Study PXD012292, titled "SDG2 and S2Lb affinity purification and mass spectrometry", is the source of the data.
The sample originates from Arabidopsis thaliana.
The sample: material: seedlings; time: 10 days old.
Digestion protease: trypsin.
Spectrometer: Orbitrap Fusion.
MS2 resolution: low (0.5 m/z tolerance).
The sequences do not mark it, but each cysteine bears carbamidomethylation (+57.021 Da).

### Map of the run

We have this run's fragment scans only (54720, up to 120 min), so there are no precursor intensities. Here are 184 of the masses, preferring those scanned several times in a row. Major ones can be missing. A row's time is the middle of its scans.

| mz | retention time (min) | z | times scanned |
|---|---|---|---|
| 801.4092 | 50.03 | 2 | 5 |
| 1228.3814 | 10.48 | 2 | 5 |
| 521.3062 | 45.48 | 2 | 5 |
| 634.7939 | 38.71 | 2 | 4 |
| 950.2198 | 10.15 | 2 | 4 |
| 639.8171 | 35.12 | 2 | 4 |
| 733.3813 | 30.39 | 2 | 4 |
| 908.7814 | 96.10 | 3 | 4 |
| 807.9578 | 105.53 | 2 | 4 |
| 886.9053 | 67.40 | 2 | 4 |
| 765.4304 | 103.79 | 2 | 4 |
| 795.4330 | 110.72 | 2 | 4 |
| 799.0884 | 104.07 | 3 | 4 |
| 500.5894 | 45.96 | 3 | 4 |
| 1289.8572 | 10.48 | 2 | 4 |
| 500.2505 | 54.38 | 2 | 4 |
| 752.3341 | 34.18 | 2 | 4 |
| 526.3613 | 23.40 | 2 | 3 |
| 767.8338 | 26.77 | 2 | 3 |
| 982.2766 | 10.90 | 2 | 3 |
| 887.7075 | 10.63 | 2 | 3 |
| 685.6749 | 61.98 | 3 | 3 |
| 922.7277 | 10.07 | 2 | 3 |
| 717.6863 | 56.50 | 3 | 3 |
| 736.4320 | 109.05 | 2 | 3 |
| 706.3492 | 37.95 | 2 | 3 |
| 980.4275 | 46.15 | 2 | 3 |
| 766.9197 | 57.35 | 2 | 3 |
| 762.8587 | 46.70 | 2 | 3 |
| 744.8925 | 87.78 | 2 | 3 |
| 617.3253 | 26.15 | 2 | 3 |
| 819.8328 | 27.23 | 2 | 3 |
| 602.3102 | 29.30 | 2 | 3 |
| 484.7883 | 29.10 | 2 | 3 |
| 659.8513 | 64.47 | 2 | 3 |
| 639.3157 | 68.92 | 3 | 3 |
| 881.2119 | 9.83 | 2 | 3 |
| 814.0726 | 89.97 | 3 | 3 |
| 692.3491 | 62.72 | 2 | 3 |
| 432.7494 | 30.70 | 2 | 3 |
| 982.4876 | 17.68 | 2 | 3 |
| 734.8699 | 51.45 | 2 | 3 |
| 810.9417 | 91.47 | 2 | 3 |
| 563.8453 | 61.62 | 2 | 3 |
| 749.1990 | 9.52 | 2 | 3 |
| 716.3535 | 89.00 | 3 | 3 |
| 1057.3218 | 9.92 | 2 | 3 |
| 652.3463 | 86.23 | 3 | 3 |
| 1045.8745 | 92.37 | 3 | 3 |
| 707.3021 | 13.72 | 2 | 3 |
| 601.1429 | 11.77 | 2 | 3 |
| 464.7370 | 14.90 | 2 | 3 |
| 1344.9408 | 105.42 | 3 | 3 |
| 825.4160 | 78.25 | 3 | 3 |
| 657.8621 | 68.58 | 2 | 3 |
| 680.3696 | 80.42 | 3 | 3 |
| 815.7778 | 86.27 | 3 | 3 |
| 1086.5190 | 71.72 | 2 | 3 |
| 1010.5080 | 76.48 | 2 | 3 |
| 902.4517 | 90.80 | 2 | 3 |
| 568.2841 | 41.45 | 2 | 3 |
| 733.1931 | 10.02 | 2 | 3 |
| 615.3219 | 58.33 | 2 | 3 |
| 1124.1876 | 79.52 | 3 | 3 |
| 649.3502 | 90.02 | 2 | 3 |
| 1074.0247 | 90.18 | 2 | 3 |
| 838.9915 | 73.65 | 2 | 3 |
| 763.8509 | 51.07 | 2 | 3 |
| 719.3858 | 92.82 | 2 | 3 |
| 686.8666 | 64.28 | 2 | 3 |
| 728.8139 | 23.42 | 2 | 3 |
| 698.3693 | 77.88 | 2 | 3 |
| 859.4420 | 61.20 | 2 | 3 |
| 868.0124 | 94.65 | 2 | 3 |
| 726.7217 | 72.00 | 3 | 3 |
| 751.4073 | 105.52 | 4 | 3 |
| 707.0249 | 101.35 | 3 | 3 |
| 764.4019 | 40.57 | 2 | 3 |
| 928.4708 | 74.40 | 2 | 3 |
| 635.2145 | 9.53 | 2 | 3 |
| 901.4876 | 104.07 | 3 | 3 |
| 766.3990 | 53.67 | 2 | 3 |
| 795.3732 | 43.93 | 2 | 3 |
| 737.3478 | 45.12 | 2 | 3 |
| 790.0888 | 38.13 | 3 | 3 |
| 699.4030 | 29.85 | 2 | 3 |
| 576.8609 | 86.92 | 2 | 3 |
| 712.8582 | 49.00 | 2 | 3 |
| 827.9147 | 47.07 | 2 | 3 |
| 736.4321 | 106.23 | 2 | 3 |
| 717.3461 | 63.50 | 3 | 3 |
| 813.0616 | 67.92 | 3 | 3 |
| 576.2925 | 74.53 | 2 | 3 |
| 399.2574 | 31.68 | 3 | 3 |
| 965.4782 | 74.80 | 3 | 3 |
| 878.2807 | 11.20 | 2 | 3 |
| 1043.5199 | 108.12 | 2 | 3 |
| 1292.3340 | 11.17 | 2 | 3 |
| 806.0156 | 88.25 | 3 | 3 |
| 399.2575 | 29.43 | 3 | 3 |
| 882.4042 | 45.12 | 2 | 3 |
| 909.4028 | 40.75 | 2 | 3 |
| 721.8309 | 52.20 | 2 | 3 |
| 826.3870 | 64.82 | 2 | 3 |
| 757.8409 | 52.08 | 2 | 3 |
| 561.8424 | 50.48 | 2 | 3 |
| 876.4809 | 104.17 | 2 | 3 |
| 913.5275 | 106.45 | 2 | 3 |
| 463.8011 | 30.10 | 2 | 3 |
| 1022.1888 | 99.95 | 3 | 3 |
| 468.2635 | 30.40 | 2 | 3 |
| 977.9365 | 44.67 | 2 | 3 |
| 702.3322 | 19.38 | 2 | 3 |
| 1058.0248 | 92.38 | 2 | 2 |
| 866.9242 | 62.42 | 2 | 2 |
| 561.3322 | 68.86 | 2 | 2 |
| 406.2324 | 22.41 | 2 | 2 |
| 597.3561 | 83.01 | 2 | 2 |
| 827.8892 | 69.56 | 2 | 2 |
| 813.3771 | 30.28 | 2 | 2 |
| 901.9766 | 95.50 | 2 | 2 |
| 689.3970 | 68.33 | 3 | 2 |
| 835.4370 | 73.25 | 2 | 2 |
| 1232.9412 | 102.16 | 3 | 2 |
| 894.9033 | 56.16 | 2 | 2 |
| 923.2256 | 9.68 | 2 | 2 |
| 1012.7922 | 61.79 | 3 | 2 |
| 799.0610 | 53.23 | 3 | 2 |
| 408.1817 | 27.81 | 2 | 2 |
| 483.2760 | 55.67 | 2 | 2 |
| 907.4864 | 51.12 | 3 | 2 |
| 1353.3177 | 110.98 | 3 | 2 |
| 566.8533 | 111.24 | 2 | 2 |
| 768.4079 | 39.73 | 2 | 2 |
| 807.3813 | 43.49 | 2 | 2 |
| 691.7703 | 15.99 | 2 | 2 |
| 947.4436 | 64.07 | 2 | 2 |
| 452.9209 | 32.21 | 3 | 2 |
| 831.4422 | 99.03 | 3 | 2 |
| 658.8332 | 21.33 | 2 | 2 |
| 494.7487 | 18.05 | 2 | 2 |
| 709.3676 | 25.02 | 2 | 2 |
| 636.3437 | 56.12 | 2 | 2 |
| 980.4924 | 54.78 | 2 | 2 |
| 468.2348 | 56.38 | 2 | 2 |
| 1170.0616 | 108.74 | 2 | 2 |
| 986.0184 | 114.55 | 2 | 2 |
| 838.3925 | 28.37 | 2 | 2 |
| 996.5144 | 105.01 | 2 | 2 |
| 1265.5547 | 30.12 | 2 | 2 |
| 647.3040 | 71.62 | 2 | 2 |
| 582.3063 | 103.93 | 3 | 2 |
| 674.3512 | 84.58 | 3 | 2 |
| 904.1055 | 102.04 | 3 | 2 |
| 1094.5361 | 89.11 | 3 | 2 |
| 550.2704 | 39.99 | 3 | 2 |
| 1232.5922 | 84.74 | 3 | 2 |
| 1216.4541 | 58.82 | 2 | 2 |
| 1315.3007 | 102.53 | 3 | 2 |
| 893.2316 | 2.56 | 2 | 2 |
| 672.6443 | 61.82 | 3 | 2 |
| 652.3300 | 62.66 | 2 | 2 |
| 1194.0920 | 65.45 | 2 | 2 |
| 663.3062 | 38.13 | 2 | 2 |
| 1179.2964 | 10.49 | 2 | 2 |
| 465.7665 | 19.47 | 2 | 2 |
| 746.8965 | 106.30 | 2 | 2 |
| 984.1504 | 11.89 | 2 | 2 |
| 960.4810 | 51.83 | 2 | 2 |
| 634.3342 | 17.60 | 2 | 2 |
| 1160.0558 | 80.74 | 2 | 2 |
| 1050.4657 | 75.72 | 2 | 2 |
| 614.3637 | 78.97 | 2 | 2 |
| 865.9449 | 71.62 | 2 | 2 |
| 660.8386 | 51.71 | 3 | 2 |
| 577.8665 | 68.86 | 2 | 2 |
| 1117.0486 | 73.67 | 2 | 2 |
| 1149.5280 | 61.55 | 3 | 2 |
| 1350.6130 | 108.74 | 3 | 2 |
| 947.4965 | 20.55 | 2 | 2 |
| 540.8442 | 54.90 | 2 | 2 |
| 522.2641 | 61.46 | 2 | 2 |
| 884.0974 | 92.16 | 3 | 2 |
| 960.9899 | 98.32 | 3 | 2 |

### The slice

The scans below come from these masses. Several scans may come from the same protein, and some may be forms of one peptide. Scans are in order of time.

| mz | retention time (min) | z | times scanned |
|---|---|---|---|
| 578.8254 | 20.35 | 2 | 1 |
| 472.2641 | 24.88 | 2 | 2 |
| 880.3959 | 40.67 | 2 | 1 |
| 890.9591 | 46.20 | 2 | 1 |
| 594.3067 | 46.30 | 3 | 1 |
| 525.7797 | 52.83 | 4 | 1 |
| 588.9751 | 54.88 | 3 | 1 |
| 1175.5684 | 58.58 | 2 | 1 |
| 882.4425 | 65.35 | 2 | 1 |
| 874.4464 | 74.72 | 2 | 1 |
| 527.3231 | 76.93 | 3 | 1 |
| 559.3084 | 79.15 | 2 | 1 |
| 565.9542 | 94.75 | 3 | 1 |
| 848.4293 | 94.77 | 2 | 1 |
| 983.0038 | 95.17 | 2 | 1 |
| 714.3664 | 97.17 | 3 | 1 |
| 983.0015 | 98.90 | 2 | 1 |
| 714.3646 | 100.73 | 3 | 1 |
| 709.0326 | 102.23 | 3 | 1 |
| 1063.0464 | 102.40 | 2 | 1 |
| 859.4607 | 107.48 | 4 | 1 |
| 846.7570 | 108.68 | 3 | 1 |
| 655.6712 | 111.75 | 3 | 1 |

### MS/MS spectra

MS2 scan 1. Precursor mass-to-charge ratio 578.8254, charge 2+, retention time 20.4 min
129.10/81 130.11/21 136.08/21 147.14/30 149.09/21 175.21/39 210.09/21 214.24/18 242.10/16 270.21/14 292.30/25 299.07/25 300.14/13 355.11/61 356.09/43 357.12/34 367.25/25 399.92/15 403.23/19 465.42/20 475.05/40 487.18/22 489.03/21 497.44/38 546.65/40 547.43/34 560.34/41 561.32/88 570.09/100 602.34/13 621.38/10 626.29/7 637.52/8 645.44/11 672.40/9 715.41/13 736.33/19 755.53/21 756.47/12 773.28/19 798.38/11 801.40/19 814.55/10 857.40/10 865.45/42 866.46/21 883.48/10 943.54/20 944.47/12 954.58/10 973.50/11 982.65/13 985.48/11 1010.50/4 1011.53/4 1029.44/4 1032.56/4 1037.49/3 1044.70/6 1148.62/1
Ions assigned:
precursor-H2O 2+: 570.09
b8-H2O: 865.45
y1: 175.21
b7: 755.53
y8: 943.54
b2: 214.24
b9: 982.65
y6: 715.41
y5: 602.34
b7 M+1: 756.47
y8 M+1: 944.47
y7: 814.55
a9: 954.58
b8: 883.48
b6: 626.29
Peptide call: GREVLAEQVR (99%)

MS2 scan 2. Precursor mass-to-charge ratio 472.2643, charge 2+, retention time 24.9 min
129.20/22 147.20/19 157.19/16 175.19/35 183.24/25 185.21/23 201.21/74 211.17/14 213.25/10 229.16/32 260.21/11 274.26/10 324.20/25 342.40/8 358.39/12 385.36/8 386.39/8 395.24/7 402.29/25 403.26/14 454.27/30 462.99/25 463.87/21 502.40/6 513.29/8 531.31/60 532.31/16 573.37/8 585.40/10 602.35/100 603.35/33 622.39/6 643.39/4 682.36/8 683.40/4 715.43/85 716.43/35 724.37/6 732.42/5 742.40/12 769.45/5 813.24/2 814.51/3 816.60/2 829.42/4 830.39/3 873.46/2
Compared with scan 1, this peptide measures about 213.12 Da lighter. Shared peaks include that scan's y1, y5, y6 and y7. Moved by the same mass: that scan's b9 to 769.45 (b7 here).
Ions assigned:
y5: 602.35
y6: 715.43
a2: 201.21
y4: 531.31
y1: 175.19
y6 M+1: 716.43
y5 M+1: 603.35
b2: 229.16
y3: 402.29
b3-H2O: 324.20
y4 M+1: 532.31
y1-H2O: 157.19
b2-H2O: 211.17
y6 2+: 358.39
y2: 274.26
y5-NH3: 585.40
b3: 342.40
y4-H2O: 513.29
b4-H2O: 395.24
b7: 769.45
y7: 814.51
Peptide call: EVLAEQVR (99%)

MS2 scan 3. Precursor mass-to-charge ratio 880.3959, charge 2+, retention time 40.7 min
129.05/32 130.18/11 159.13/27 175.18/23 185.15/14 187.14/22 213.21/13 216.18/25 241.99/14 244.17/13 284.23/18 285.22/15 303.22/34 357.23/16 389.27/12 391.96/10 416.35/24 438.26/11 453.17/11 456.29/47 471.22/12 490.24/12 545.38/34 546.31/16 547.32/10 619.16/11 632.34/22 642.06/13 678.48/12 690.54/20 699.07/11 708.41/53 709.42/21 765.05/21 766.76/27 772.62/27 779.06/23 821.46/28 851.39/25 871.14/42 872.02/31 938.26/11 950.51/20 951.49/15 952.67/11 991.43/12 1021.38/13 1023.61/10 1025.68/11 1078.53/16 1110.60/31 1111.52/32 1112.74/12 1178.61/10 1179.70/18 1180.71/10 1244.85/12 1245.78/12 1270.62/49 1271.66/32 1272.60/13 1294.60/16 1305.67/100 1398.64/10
Ions assigned:
y5: 708.41
y9: 1270.62
precursor-H2O 2+: 871.14
y4: 545.38
y2: 303.22
y9 M+1: 1271.66
y8: 1110.60
y6: 821.46
a2: 159.13
y3: 416.35
y1: 175.18
b2: 187.14
b6-NH3: 632.34
y5 M+1: 709.42
y7: 950.51
y4 M+1: 546.31
y7 M+1: 951.49
b5-H2O: 471.22
b8: 938.26
y10: 1398.64
Peptide call: SVSSQCCEIYEIQR isolated at M+1 (99%)

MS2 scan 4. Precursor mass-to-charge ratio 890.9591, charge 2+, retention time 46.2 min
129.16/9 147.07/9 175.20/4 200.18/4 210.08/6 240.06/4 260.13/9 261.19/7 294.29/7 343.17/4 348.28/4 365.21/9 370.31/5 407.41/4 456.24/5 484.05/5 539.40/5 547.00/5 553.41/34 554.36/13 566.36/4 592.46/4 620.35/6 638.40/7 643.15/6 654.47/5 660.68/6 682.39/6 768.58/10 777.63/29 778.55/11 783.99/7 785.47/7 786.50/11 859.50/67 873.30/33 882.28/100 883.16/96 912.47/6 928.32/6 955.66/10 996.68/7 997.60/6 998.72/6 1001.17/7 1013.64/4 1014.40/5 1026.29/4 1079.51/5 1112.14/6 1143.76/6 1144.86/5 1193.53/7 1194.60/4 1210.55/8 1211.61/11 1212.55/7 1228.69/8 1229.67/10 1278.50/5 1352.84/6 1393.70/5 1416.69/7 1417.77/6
Ions assigned:
precursor-H2O 2+: 882.28
y5: 553.41
y14 2+: 777.63
y5 M+1: 554.36
b11-NH3: 1211.61
y14-H2O 2+ or b6-NH3: 768.58
b8: 955.66
b3: 365.21
y1: 147.07
y2: 260.13
y1-H2O: 129.16
b11: 1228.69
b11-H2O: 1210.55
y10: 996.68
b11-NH3 M+1: 1212.55
b5: 638.40
b6: 785.47
y13: 1416.69
b2-H2O: 210.08
y11: 1143.76
y13 M+1: 1417.77
y6: 682.39
y10 M+1: 997.60
b5-H2O: 620.35
y4: 456.24
y11 M+1: 1144.86
a2: 200.18
b3-NH3: 348.28
Peptide call: QVHSWM[Oxidation]GLGSEPPVIK (99%)

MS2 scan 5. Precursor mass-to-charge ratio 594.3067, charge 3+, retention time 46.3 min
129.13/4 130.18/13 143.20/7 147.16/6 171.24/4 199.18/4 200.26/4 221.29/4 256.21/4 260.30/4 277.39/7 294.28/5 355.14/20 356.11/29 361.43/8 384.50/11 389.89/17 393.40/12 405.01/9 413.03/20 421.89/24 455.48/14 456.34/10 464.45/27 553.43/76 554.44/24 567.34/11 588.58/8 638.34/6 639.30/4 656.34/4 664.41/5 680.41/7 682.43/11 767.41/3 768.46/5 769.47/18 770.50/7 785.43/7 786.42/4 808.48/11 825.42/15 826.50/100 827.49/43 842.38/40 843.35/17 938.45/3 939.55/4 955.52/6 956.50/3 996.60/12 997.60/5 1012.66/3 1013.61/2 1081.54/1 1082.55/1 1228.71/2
Same neutral mass as scan 4, at another charge and at about the same time. The peaks in common include that scan's b8, b11, y1, y2, y4, y5, y6 and y10.
Ions assigned:
y8: 826.50
y5: 553.43
y8 M+1: 827.49
b7: 842.38
y5 M+1: 554.44
b7 2+: 421.89
y7: 769.47
b7 M+1: 843.35
b7-NH3: 825.42
y1-NH3: 130.18
b6 2+: 393.40
y10: 996.60
y8-H2O: 808.48
y6: 682.43
y4: 456.34
y5 2+: 277.39
b6: 785.43
y7 M+1: 770.50
y1: 147.16
b8: 955.52
b5: 638.34
y10 M+1: 997.60
y6-H2O: 664.41
y9: 939.55
y2: 260.30
a2: 200.26
b6 M+1: 786.42
y12-H2O 2+: 656.34
y1-H2O: 129.13
b6-H2O: 767.41
b8 M+1: 956.50
b8-NH3: 938.45
b11: 1228.71
b10-H2O: 1081.54
Peptide call: QVHSWM[Oxidation]GLGSEPPVIK (99%)

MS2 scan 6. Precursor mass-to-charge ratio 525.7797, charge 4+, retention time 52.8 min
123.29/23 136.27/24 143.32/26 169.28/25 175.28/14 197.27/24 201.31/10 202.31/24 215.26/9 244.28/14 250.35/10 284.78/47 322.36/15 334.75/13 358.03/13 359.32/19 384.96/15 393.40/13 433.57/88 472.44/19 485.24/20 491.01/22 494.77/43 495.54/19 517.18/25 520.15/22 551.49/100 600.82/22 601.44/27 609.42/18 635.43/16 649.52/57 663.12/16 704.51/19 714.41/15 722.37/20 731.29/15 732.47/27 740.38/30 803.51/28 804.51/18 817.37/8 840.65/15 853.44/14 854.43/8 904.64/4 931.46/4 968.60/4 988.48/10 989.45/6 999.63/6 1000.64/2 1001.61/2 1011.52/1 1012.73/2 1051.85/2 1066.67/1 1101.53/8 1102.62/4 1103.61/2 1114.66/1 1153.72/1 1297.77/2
Ions assigned:
y9 2+: 551.49
y11 3+: 433.57
y11 2+: 649.52
y8 2+: 494.77
b8: 803.51
b7: 732.47
y10 2+: 600.82
a7: 704.51
b8 M+1: 804.51
y18 3+: 663.12
y2: 322.36
b7-H2O: 714.41
y15 2+: 840.65
y1: 175.28
y8: 988.48
y6: 817.37
y9: 1101.53
b10: 999.63
y8 M+1: 989.45
y9 M+1: 1102.62
y7: 931.46
b10 M+1: 1000.64
y11: 1297.77
Peptide call: LGIHPLTAPVLGNDHNEFR (99%)

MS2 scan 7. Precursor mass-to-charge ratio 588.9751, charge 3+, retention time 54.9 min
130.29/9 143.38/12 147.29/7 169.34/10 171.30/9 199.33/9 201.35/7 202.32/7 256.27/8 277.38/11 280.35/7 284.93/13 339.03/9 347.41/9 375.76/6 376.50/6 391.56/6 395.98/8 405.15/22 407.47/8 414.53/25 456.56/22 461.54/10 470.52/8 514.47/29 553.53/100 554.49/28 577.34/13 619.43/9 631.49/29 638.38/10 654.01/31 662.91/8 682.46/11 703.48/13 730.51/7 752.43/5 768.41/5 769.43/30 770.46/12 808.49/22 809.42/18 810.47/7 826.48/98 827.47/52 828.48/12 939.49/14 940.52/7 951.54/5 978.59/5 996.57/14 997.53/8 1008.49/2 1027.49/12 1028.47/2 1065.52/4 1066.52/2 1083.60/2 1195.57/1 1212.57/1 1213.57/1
Against scan 5, this peptide measures about 15.99 Da lighter. The peaks in common include scan 5's b5, y1, y4, y5, y5 2+ and y6. Moved by the same mass: scan 5's b11 to 1212.57.
Ions assigned:
y5: 553.53
y8 or b7: 826.48
y7 or b6: 769.43
y5 M+1: 554.49
y4: 456.56
b7-H2O or y8-H2O: 808.49
b9 or y10: 996.57
b8 or y9: 939.49
y5 2+: 277.38
y6: 682.46
b5: 638.38
b8-H2O 2+ or y9-H2O 2+: 461.54
y1: 147.29
b10-H2O: 1065.52
b10: 1083.60
b11: 1212.57
b11-NH3: 1195.57
b11 M+1: 1213.57
Peptide call: QVHSWMGLGSEPPVIK (99%)

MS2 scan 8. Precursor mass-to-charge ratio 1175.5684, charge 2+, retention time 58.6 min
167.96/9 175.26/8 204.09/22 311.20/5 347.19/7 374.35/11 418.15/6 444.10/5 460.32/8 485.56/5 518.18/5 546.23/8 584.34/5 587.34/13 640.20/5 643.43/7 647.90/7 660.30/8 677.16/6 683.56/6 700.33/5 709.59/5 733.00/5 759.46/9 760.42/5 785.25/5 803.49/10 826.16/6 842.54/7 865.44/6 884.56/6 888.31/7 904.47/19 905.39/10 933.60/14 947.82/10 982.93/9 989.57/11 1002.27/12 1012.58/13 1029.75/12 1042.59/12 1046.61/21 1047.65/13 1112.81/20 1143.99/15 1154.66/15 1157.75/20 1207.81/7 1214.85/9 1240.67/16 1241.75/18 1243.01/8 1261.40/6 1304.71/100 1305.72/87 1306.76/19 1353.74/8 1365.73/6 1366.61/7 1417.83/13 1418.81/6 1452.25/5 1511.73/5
Ions assigned:
y12: 1304.71
y12 M+1: 1305.72
b9: 1046.61
y8: 904.47
b8: 933.60
y13: 1417.83
y5: 587.34
b9 M+1: 1047.65
y10-H2O: 1042.59
y3: 374.35
y8 M+1: 905.39
y7: 803.49
b6: 660.30
y1: 175.26
b5: 546.23
b3: 347.19
b6-NH3: 643.43
y11: 1207.81
b4: 418.15
y13 2+: 709.59
Peptide call: FAQAQNCLLPM[Oxidation]GVTSENVAQR (99%)

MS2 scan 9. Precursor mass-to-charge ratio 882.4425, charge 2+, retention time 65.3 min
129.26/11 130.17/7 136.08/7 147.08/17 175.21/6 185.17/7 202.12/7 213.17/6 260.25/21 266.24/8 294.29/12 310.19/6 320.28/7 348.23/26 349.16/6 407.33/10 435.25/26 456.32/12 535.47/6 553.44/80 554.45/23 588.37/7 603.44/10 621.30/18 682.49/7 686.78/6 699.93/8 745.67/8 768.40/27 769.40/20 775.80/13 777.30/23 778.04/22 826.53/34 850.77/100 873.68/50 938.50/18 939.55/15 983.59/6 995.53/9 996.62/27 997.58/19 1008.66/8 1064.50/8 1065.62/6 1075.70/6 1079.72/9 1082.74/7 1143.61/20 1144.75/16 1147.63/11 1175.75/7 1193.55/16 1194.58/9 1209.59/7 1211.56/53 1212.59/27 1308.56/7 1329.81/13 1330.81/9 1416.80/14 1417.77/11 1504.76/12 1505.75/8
Against scan 5, this peptide measures about 17.03 Da lighter. Recurring here: scan 5's y1, y2, y4, y5, y6, y8 and y10. Moved by the same mass: that scan's b5 to 621.30, b6 to 768.40, b8 to 938.50, b11 to 1211.56.
Ions assigned:
y5: 553.44
b11: 1211.56
precursor-H2O 2+: 873.68
y8: 826.53
y10: 996.62
b6: 768.40
b11 M+1: 1212.59
b4: 435.25
b3: 348.23
y5 M+1: 554.45
y2: 260.25
y11: 1143.61
y10 M+1: 997.58
b8: 938.50
b5: 621.30
y1: 147.08
b11-H2O: 1193.55
y11 M+1: 1144.75
y13: 1416.80
y12: 1329.81
b14: 1504.76
y4: 456.32
y13 M+1: 1417.77
a4: 407.33
b5-H2O: 603.44
b9: 995.53
y12 M+1: 1330.81
y13-H2O 2+: 699.93
b14 M+1: 1505.75
b10-H2O: 1064.50
y6: 682.49
b12: 1308.56
a3: 320.28
y5-H2O: 535.47
Peptide call: [Gln->pyro-Glu]-QVHSWM[Oxidation]GLGSEPPVIK (99%)

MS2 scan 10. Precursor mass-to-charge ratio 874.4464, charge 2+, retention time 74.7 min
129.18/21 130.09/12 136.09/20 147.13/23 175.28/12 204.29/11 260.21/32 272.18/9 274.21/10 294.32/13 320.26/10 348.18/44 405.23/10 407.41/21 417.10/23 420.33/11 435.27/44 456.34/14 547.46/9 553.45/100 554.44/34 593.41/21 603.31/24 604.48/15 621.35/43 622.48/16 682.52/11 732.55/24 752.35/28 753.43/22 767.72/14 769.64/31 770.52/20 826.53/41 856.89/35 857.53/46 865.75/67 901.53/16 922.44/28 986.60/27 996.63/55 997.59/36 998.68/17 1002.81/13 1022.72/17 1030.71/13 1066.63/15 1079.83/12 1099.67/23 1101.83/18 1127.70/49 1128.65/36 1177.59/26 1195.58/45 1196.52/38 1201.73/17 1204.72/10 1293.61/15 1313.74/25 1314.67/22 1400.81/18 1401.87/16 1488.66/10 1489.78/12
Compared with scan 9, this peptide measures about 15.99 Da lighter. The peaks in common include that scan's b5, y1, y2, y4, y5, y6, y8 and y10. Shifted by that mass: that scan's b6 to 752.35, b8 to 922.44, b11 to 1195.58, b14 to 1488.66, y11 to 1127.70.
Ions assigned:
y5: 553.45
precursor-H2O 2+: 865.75
y10: 996.63
y11: 1127.70
b11: 1195.58
b3: 348.18
b4: 435.27
b5: 621.35
y8: 826.53
b11 M+1: 1196.52
y10 M+1: 997.59
y11 M+1: 1128.65
y5 M+1: 554.44
y2: 260.21
y7 or y14 2+: 769.64
b6: 752.35
b8: 922.44
b11-H2O: 1177.59
y12: 1313.74
b5-H2O: 603.31
y1: 147.13
y12 M+1: 1314.67
y1-H2O: 129.18
a5: 593.41
y13: 1400.81
y13 M+1: 1401.87
b5 M+1: 622.48
b10: 1066.63
y4: 456.34
b14 M+1: 1489.78
y6: 682.52
b14: 1488.66
a3: 320.26
Peptide call: [Gln->pyro-Glu]-QVHSWMGLGSEPPVIK (99%)

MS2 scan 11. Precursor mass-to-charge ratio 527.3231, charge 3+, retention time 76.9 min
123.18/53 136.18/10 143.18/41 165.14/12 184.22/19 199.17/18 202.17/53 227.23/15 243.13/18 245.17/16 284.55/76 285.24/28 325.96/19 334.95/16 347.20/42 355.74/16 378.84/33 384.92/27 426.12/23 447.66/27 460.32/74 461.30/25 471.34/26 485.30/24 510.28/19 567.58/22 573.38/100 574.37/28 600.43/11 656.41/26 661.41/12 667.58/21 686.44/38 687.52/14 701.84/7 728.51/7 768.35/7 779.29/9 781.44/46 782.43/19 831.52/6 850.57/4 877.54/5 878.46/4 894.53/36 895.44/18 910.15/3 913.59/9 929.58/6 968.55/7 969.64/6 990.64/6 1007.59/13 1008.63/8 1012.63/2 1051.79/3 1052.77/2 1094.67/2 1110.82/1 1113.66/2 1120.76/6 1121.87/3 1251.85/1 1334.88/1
Ions assigned:
y5: 573.38
b5 2+: 284.55
y4: 460.32
b7: 781.44
y3: 347.20
y6: 686.44
b8: 894.53
y5 M+1: 574.37
b8 2+: 447.66
b4: 471.34
y4 M+1: 461.30
b7 M+1: 782.43
b8 M+1: 895.44
y6 M+1: 687.52
b9: 1007.59
y8: 913.59
b9 M+1: 1008.63
b9-NH3: 990.64
b10: 1120.76
b8-NH3: 877.54
b10 M+1: 1121.87
y9: 1012.63
Peptide call: KDNLPVNLLLIATR (99%)

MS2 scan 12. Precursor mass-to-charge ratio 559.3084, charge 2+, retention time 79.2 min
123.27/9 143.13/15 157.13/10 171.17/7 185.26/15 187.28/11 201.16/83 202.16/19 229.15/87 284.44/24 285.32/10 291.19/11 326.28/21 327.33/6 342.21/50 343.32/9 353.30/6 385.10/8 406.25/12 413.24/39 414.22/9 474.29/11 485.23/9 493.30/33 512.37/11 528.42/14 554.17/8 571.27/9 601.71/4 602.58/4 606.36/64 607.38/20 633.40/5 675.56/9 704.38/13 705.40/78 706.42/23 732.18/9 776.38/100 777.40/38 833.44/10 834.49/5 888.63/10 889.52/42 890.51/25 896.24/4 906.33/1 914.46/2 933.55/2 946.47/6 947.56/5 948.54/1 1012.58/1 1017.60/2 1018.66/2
Ions assigned:
y8: 776.38
b2: 229.15
a2: 201.16
y7: 705.40
y6: 606.36
b3: 342.21
y9: 889.52
b4: 413.24
y8 M+1: 777.40
y5: 493.30
y9 M+1: 890.51
y7 M+1: 706.42
y4: 406.25
b5: 512.37
y3: 291.19
b4 M+1: 414.22
y7 2+: 353.30
b9: 914.46
Peptide call: DLLAVLSDSGK (99%)

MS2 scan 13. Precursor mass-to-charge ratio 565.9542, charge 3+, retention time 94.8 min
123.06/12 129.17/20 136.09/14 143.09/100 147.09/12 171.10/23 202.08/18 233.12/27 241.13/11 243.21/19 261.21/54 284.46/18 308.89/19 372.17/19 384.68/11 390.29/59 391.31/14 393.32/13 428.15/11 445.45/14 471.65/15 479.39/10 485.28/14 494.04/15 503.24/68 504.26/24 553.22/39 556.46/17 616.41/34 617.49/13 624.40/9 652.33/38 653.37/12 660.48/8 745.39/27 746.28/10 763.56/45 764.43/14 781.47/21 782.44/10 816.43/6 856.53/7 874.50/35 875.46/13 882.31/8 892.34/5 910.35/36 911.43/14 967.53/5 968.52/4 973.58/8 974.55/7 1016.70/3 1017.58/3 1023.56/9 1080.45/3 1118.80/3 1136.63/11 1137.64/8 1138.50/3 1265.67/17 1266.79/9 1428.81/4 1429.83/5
Ions assigned:
a2: 143.09
y4: 503.24
y3: 390.29
y2: 261.21
y12 2+: 763.56
y7: 874.50
y5: 616.41
y6: 745.39
y4 M+1: 504.26
b2: 171.10
y1-H2O: 129.17
y5 2+: 308.89
y3-H2O: 372.17
y2-H2O: 243.21
y10: 1265.67
immonium Y: 136.09
y4-H2O: 485.28
y3 M+1: 391.31
y5 M+1: 617.49
y7 M+1: 875.46
y1: 147.09
y9: 1136.63
y6 M+1: 746.28
y10-H2O 2+: 624.40
y10 M+1: 1266.79
y8: 973.58
y9 M+1: 1137.64
y7-H2O: 856.53
y11: 1428.81
b9: 1080.45
Peptide call: GIPYEYVEEILENK (99%)

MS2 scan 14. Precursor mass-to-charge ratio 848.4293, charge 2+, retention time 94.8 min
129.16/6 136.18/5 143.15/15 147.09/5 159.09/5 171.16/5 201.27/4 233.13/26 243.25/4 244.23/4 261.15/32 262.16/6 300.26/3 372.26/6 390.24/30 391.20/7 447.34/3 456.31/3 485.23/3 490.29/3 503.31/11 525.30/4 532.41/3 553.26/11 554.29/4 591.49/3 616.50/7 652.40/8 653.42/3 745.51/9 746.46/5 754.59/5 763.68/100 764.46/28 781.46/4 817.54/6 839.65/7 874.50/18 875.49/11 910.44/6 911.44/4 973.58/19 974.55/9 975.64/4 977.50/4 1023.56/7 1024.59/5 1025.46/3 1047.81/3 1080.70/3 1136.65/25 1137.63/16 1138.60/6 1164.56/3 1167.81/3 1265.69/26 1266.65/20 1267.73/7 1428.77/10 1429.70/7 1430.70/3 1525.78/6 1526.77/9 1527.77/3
Same neutral mass as scan 13, at another charge and at about the same time. Shared peaks include scan 13's y5, y6, y7, y8, y9, y10, y11 and y12 2+.
Ions assigned:
y12 2+: 763.68
y2: 261.15
y3: 390.24
y10: 1265.69
y9: 1136.65
y10 M+1: 1266.65
y8: 973.58
y7: 874.50
y9 M+1: 1137.63
a2: 143.15
y4: 503.31
y7 M+1: 875.49
y11: 1428.77
y8 M+1: 974.55
y6: 745.51
y11 M+1: 1429.70
y5: 616.50
precursor-H2O 2+: 839.65
y3 M+1: 391.20
y12: 1525.78
y3-H2O: 372.26
y1-H2O: 129.16
y6 M+1: 746.46
y1: 147.09
immonium Y: 136.18
b2: 171.16
y2-NH3: 244.23
y2-H2O: 243.25
a5: 532.41
y4-H2O: 485.23
Peptide call: GIPYEYVEEILENK (99%)

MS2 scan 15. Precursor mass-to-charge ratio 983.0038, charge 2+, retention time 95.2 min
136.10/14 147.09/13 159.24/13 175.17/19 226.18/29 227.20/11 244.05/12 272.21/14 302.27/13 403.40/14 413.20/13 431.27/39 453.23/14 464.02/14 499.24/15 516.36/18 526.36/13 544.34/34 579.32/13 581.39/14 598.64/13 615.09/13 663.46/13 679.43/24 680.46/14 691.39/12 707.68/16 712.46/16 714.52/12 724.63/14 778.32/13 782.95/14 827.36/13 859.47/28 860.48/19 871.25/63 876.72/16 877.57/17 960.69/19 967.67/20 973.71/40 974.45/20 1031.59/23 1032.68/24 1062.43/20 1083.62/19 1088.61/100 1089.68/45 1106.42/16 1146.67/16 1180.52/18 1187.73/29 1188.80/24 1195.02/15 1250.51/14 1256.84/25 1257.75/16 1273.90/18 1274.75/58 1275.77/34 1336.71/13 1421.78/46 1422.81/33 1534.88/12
Ions assigned:
y11: 1088.61
y13: 1274.75
y14: 1421.78
y11 M+1: 1089.68
precursor-H2O 2+: 973.71
b4: 431.27
y13 M+1: 1275.77
b5: 544.34
y14 M+1: 1422.81
y12: 1187.73
b8-H2O or y8: 859.47
y12 M+1: 1188.80
y10: 1031.59
a5 or y10 2+: 516.36
b8: 877.57
b11: 1106.42
b3: 302.27
b7: 778.32
b5-H2O: 526.36
b4-H2O: 413.20
y1: 147.09
a6: 663.46
y15: 1534.88
b6: 691.39
Peptide call: GPFEIFSVGGDLSEANVVK (99%)

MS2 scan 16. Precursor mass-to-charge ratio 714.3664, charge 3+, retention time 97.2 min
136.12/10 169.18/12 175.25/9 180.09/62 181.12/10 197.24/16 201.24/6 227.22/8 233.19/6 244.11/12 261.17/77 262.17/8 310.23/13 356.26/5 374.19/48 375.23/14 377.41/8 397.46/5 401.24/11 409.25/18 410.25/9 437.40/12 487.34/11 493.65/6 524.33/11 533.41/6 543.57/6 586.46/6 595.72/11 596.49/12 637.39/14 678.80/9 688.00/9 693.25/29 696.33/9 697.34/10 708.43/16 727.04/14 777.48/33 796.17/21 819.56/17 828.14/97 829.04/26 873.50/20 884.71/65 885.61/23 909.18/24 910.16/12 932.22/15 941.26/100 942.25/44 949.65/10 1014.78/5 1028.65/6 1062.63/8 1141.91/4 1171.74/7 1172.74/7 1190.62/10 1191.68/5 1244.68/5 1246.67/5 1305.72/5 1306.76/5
Ions assigned:
y16 2+: 941.26
y14 2+: 828.14
b2: 261.17
y15 2+: 884.71
b3: 374.19
y13 2+: 777.48
y7: 873.50
y3: 409.25
precursor-H2O 3+: 708.43
y16-H2O 2+: 932.22
y12 2+: 727.04
y5: 637.39
b3 M+1: 375.23
b2-NH3 or b4 2+: 244.11
y7 2+: 437.40
y10 2+: 595.72
y4: 524.33
b4: 487.34
y10: 1190.62
y1: 175.25
a2: 233.19
b3-H2O: 356.26
y11: 1305.72
y10 M+1: 1191.68
y11 M+1: 1306.76
y17 2+: 1014.78
Peptide call: LM[Oxidation]LLTTM[Oxidation]DGFIHVLDSFR (99%)

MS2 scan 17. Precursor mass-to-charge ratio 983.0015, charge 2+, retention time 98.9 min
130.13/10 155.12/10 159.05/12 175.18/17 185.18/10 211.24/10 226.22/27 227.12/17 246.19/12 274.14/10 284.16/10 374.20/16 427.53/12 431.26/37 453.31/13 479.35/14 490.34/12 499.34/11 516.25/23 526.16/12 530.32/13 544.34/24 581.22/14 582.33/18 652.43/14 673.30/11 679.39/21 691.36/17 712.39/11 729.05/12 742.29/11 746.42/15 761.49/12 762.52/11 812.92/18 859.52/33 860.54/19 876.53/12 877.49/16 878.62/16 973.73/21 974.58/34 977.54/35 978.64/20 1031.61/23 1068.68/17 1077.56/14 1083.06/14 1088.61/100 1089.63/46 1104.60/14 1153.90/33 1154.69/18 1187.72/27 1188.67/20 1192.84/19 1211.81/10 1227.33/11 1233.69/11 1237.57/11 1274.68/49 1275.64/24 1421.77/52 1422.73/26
Same precursor as scan 15, but 4 min later. The peaks in common include scan 15's b5, b6, b8, y10, y11, y12, y13 and y14.
Ions assigned:
y11: 1088.61
y14: 1421.77
y13: 1274.68
y11 M+1: 1089.63
b4: 431.26
y9: 974.58
y8: 859.52
y12: 1187.72
y14 M+1: 1422.73
y13 M+1: 1275.64
b5: 544.34
a5 or y10 2+: 516.25
y10: 1031.61
y12 M+1: 1188.67
y8 M+1: 860.54
b6: 691.36
b8: 877.49
y7: 746.42
y5: 530.32
y2: 246.19
b6-H2O: 673.30
y1-NH3: 130.13
a3: 274.14
b2: 155.12
b3-H2O: 284.16
Peptide call: GPFEIFSVGGDLSEANVVK (99%)

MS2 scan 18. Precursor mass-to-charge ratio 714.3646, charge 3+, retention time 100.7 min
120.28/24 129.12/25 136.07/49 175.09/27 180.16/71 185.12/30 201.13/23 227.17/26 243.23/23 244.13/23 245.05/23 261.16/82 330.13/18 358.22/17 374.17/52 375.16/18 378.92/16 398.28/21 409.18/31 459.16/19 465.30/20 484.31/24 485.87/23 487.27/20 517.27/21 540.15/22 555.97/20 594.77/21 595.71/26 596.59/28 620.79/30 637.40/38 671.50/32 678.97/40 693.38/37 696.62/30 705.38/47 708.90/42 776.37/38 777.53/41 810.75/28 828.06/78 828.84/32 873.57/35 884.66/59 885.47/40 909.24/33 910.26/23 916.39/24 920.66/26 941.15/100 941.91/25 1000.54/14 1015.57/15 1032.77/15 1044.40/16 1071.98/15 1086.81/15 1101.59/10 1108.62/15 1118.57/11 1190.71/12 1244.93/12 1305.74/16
Same precursor as scan 16, but 4 min later. Recurring here: that scan's y7, y10, y10 2+, y11, y13 2+, y14 2+, y15 2+ and y16 2+.
Ions assigned:
y16 2+: 941.15
b2: 261.16
y14 2+: 828.06
y15 2+: 884.66
b3: 374.17
y13 2+: 777.53
y5: 637.40
y7: 873.57
b6-H2O: 671.50
y3: 409.18
y1: 175.09
y10 2+: 595.71
immonium F: 120.28
b2-H2O: 243.23
b4: 487.27
b3 M+1: 375.16
y9 3+: 378.92
y11: 1305.74
y10: 1190.71
Peptide call: LM[Oxidation]LLTTM[Oxidation]DGFIHVLDSFR (99%)

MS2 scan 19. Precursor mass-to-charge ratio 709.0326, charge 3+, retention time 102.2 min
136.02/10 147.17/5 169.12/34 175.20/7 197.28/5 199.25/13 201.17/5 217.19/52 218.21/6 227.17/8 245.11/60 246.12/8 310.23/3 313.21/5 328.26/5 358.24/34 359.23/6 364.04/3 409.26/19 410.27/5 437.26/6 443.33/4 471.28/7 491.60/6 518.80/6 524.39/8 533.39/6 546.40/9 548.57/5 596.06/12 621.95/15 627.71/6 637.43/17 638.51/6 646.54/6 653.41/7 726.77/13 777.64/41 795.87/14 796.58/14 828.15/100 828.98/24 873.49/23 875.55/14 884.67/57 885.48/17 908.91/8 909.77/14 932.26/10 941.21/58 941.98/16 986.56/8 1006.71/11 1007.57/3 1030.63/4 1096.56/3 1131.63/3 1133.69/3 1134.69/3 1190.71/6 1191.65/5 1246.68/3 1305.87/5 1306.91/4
Against scan 18, the neutral mass is about 16.00 Da lighter. The peaks in common include scan 18's y5, y7, y10, y10 2+, y13 2+, y14 2+, y15 2+ and y16 2+. Shifted by that mass: scan 18's b2 to 245.11, b3 to 358.24, b4 to 471.28.
Ions assigned:
y14 2+: 828.15
b2: 245.11
y16 2+: 941.21
y15 2+: 884.67
a2: 217.19
y13 2+: 777.64
b3: 358.24
y7: 873.49
y3: 409.26
y5: 637.43
y15-H2O 2+: 875.55
y12 2+: 726.77
y10 2+: 596.06
y17 2+: 1006.71
b2-H2O: 227.17
y8: 986.56
y4: 524.39
y11 2+: 653.41
y1: 175.20
b4: 471.28
y5 M+1: 638.51
b3 M+1: 359.23
y7 2+: 437.26
y10: 1190.71
y3 M+1: 410.27
y10 M+1: 1191.65
a4: 443.33
y9: 1133.69
y9 M+1: 1134.69
Peptide call: LMLLTTM[Oxidation]DGFIHVLDSFR (99%)

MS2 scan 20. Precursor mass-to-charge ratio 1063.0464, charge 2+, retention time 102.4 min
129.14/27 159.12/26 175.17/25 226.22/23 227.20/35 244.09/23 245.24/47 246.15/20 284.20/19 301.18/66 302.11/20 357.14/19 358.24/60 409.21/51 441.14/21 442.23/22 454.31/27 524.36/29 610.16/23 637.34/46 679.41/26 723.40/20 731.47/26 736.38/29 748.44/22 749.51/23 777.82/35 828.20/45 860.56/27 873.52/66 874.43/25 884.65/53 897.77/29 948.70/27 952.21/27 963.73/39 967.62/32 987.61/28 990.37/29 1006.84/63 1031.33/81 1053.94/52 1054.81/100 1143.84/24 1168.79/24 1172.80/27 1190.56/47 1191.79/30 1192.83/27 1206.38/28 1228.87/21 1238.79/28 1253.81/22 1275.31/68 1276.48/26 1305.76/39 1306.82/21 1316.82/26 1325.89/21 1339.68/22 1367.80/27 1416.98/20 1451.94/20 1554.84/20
Same neutral mass as scan 19, at another charge and at about the same time. The peaks in common include scan 19's y4, y5, y7, y10, y13 2+, y14 2+, y15 2+ and y17 2+.
Ions assigned:
y7: 873.52
y17 2+: 1006.84
b3: 358.24
y15 2+: 884.65
precursor-H2O 2+: 1053.94
y3: 409.21
b2: 245.24
y10: 1190.56
y5: 637.34
y14 2+: 828.20
y11: 1305.76
y13 2+: 777.82
b2-H2O: 227.20
y4: 524.36
y6: 736.38
b4-NH3: 454.31
y7 M+1: 874.43
y1: 175.17
y11 M+1: 1306.82
Peptide call: LMLLTTM[Oxidation]DGFIHVLDSFR (99%)

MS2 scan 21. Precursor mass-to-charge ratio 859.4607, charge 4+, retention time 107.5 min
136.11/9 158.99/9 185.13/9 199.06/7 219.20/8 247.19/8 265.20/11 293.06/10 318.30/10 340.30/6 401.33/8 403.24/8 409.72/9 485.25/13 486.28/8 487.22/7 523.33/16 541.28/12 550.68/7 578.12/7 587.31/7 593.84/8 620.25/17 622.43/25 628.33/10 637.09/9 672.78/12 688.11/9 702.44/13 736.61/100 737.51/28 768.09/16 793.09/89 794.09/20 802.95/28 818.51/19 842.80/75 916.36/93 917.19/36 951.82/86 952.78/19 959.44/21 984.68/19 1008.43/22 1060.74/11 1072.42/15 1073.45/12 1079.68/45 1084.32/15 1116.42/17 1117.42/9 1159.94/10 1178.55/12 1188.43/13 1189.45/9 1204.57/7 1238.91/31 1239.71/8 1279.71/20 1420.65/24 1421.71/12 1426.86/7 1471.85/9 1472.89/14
Ions assigned:
y13 2+: 736.61
y16 2+: 916.36
y17 2+: 951.82
y15 2+: 842.80
b21-H2O 2+: 1079.68
y23 2+: 1238.91
b16 2+: 802.95
b14: 1420.65
y18 2+: 1008.43
b9: 959.44
y7: 818.51
y20 2+: 1116.42
y22 2+: 1188.43
b5: 485.25
b14 M+1: 1421.71
y18 3+: 672.78
b10: 1060.74
y21 2+: 1159.94
y7 2+: 409.72
immonium W: 158.99
immonium Y: 136.11
y12 2+: 688.11
y13: 1471.85
b12: 1204.57
Peptide call: WGPGSPMFVTGSSELAFVIPDLSKLPAYAIRK (99%)

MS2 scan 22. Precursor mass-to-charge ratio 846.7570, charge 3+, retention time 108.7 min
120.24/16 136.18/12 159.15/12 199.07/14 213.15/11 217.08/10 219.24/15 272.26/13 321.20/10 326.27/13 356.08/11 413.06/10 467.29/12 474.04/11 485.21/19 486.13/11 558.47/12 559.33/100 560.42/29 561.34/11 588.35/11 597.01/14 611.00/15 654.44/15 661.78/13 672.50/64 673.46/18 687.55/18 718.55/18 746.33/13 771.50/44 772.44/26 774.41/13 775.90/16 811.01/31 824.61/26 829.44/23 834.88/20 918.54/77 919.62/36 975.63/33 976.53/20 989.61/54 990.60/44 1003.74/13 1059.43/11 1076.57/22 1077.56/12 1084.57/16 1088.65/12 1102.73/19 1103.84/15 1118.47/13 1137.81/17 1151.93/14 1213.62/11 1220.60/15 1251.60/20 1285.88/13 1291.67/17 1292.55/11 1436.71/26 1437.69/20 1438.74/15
Ions assigned:
y5: 559.33
y8: 918.54
y6: 672.50
y9: 989.61
y7: 771.50
y8 M+1: 919.62
b9: 975.63
b16 2+: 811.01
y5 M+1: 560.42
y7 M+1: 772.44
b14: 1436.71
b10: 1076.57
b9 M+1: 976.53
b14 M+1: 1437.69
y10: 1102.73
b5: 485.21
y6 M+1: 673.46
immonium F: 120.24
y10 M+1: 1103.84
b12: 1220.60
b13 2+ or y6-H2O: 654.44
b12 2+: 611.00
immonium W: 159.15
b5-H2O: 467.29
b10 M+1: 1077.56
Peptide call: WGPGSPM[Oxidation]FVTGSSELAFVIPDLSK (90%)

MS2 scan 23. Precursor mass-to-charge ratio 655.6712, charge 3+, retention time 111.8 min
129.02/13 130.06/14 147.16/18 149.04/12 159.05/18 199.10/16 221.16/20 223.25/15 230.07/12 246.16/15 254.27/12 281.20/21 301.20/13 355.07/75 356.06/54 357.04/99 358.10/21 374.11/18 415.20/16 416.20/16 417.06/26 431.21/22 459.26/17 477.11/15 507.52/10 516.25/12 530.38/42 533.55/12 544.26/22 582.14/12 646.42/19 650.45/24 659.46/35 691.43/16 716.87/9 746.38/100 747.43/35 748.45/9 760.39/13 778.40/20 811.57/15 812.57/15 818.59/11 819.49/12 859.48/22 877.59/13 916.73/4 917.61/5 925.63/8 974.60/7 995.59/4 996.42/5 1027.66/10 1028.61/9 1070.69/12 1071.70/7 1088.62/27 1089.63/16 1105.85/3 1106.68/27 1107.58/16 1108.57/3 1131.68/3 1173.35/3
Same neutral mass as scan 15, in a different charge state, but 17 min later. Recurring here: that scan's b4, b5, b6, b7, b8, b11, y1 and y11.
Ions assigned:
y7: 746.38
y5: 530.38
y7 M+1: 747.43
y6: 659.46
b11: 1106.68
y11: 1088.62
b4: 431.21
b5: 544.26
y8: 859.48
b7: 778.40
y1: 147.16
y4: 459.26
y11 M+1: 1089.63
b11 M+1: 1107.58
b6: 691.43
y2: 246.16
y1-NH3: 130.06
b8: 877.59
b7-H2O: 760.39
y10 2+: 516.25
y9: 974.60
Peptide call: GPFEIFSVGGDLSEANVVK (99%)

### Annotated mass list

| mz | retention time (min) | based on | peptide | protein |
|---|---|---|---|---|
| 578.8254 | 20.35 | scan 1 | GREVLAEQVR | GSTU5 |
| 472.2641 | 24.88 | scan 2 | EVLAEQVR | GSTU5 |
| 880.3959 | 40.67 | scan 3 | SVSSQCCEIYEIQR isolated at M+1 | Uncharacterized protein (A0A654F7D2) |
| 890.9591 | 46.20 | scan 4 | QVHSWM[Oxidation]GLGSEPPVIK | ULCS1 |
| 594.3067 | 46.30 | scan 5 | QVHSWM[Oxidation]GLGSEPPVIK | ULCS1 |
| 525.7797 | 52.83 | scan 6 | LGIHPLTAPVLGNDHNEFR | Uncharacterized protein (A0A654F7D2) |
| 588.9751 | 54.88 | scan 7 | QVHSWMGLGSEPPVIK | ULCS1 |
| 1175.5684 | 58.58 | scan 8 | FAQAQNCLLPM[Oxidation]GVTSENVAQR | PED1 |
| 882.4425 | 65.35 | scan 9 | [Gln->pyro-Glu]-QVHSWM[Oxidation]GLGSEPPVIK | ULCS1 |
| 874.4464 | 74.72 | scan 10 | [Gln->pyro-Glu]-QVHSWMGLGSEPPVIK | ULCS1 |
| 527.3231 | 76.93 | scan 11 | KDNLPVNLLLIATR | Uncharacterized protein (A0A654F7D2) |
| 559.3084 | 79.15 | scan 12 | DLLAVLSDSGK | Uncharacterized protein (A0A654F7D2) |
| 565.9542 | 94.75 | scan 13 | GIPYEYVEEILENK | GSTU5 |
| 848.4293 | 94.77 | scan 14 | GIPYEYVEEILENK | GSTU5 |
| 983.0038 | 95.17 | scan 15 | GPFEIFSVGGDLSEANVVK | ULCS1 |
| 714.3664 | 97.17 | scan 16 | LM[Oxidation]LLTTM[Oxidation]DGFIHVLDSFR | ULCS1 |
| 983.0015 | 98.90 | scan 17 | GPFEIFSVGGDLSEANVVK | ULCS1 |
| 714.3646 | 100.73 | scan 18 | LM[Oxidation]LLTTM[Oxidation]DGFIHVLDSFR | ULCS1 |
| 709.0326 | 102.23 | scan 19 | LMLLTTM[Oxidation]DGFIHVLDSFR | ULCS1 |
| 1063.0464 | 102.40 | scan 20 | LMLLTTM[Oxidation]DGFIHVLDSFR | ULCS1 |
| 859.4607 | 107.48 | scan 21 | WGPGSPMFVTGSSELAFVIPDLSKLPAYAIRK | ULCS1 |
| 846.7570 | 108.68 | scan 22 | WGPGSPM[Oxidation]FVTGSSELAFVIPDLSK | ULCS1 |
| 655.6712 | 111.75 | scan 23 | GPFEIFSVGGDLSEANVVK | ULCS1 |

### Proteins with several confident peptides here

- Scans 1, 2, 13 and 14: 3 peptides of Glutathione S-transferase U5 (GSTU5, P46421). These scans cover residues 29-42 and 122-131 of its 224 residues.
- Scans 3, 6, 11 and 12: 4 peptides of Uncharacterized protein (AN1_LOCUS12521, A0A654F7D2). These scans cover residues 116-126, 649-662, 807-820 and 1290-1308 of its 1379 residues.
- Scans 4, 5, 7, 9, 10, 15, 16, 17, 18, 19, 20, 21, 22 and 23: 5 peptides of Transducin/WD40 repeat-like superfamily protein (ULCS1, Q8RXD8). These scans cover residues 194-212, 219-236 and 284-331 of its 331 residues.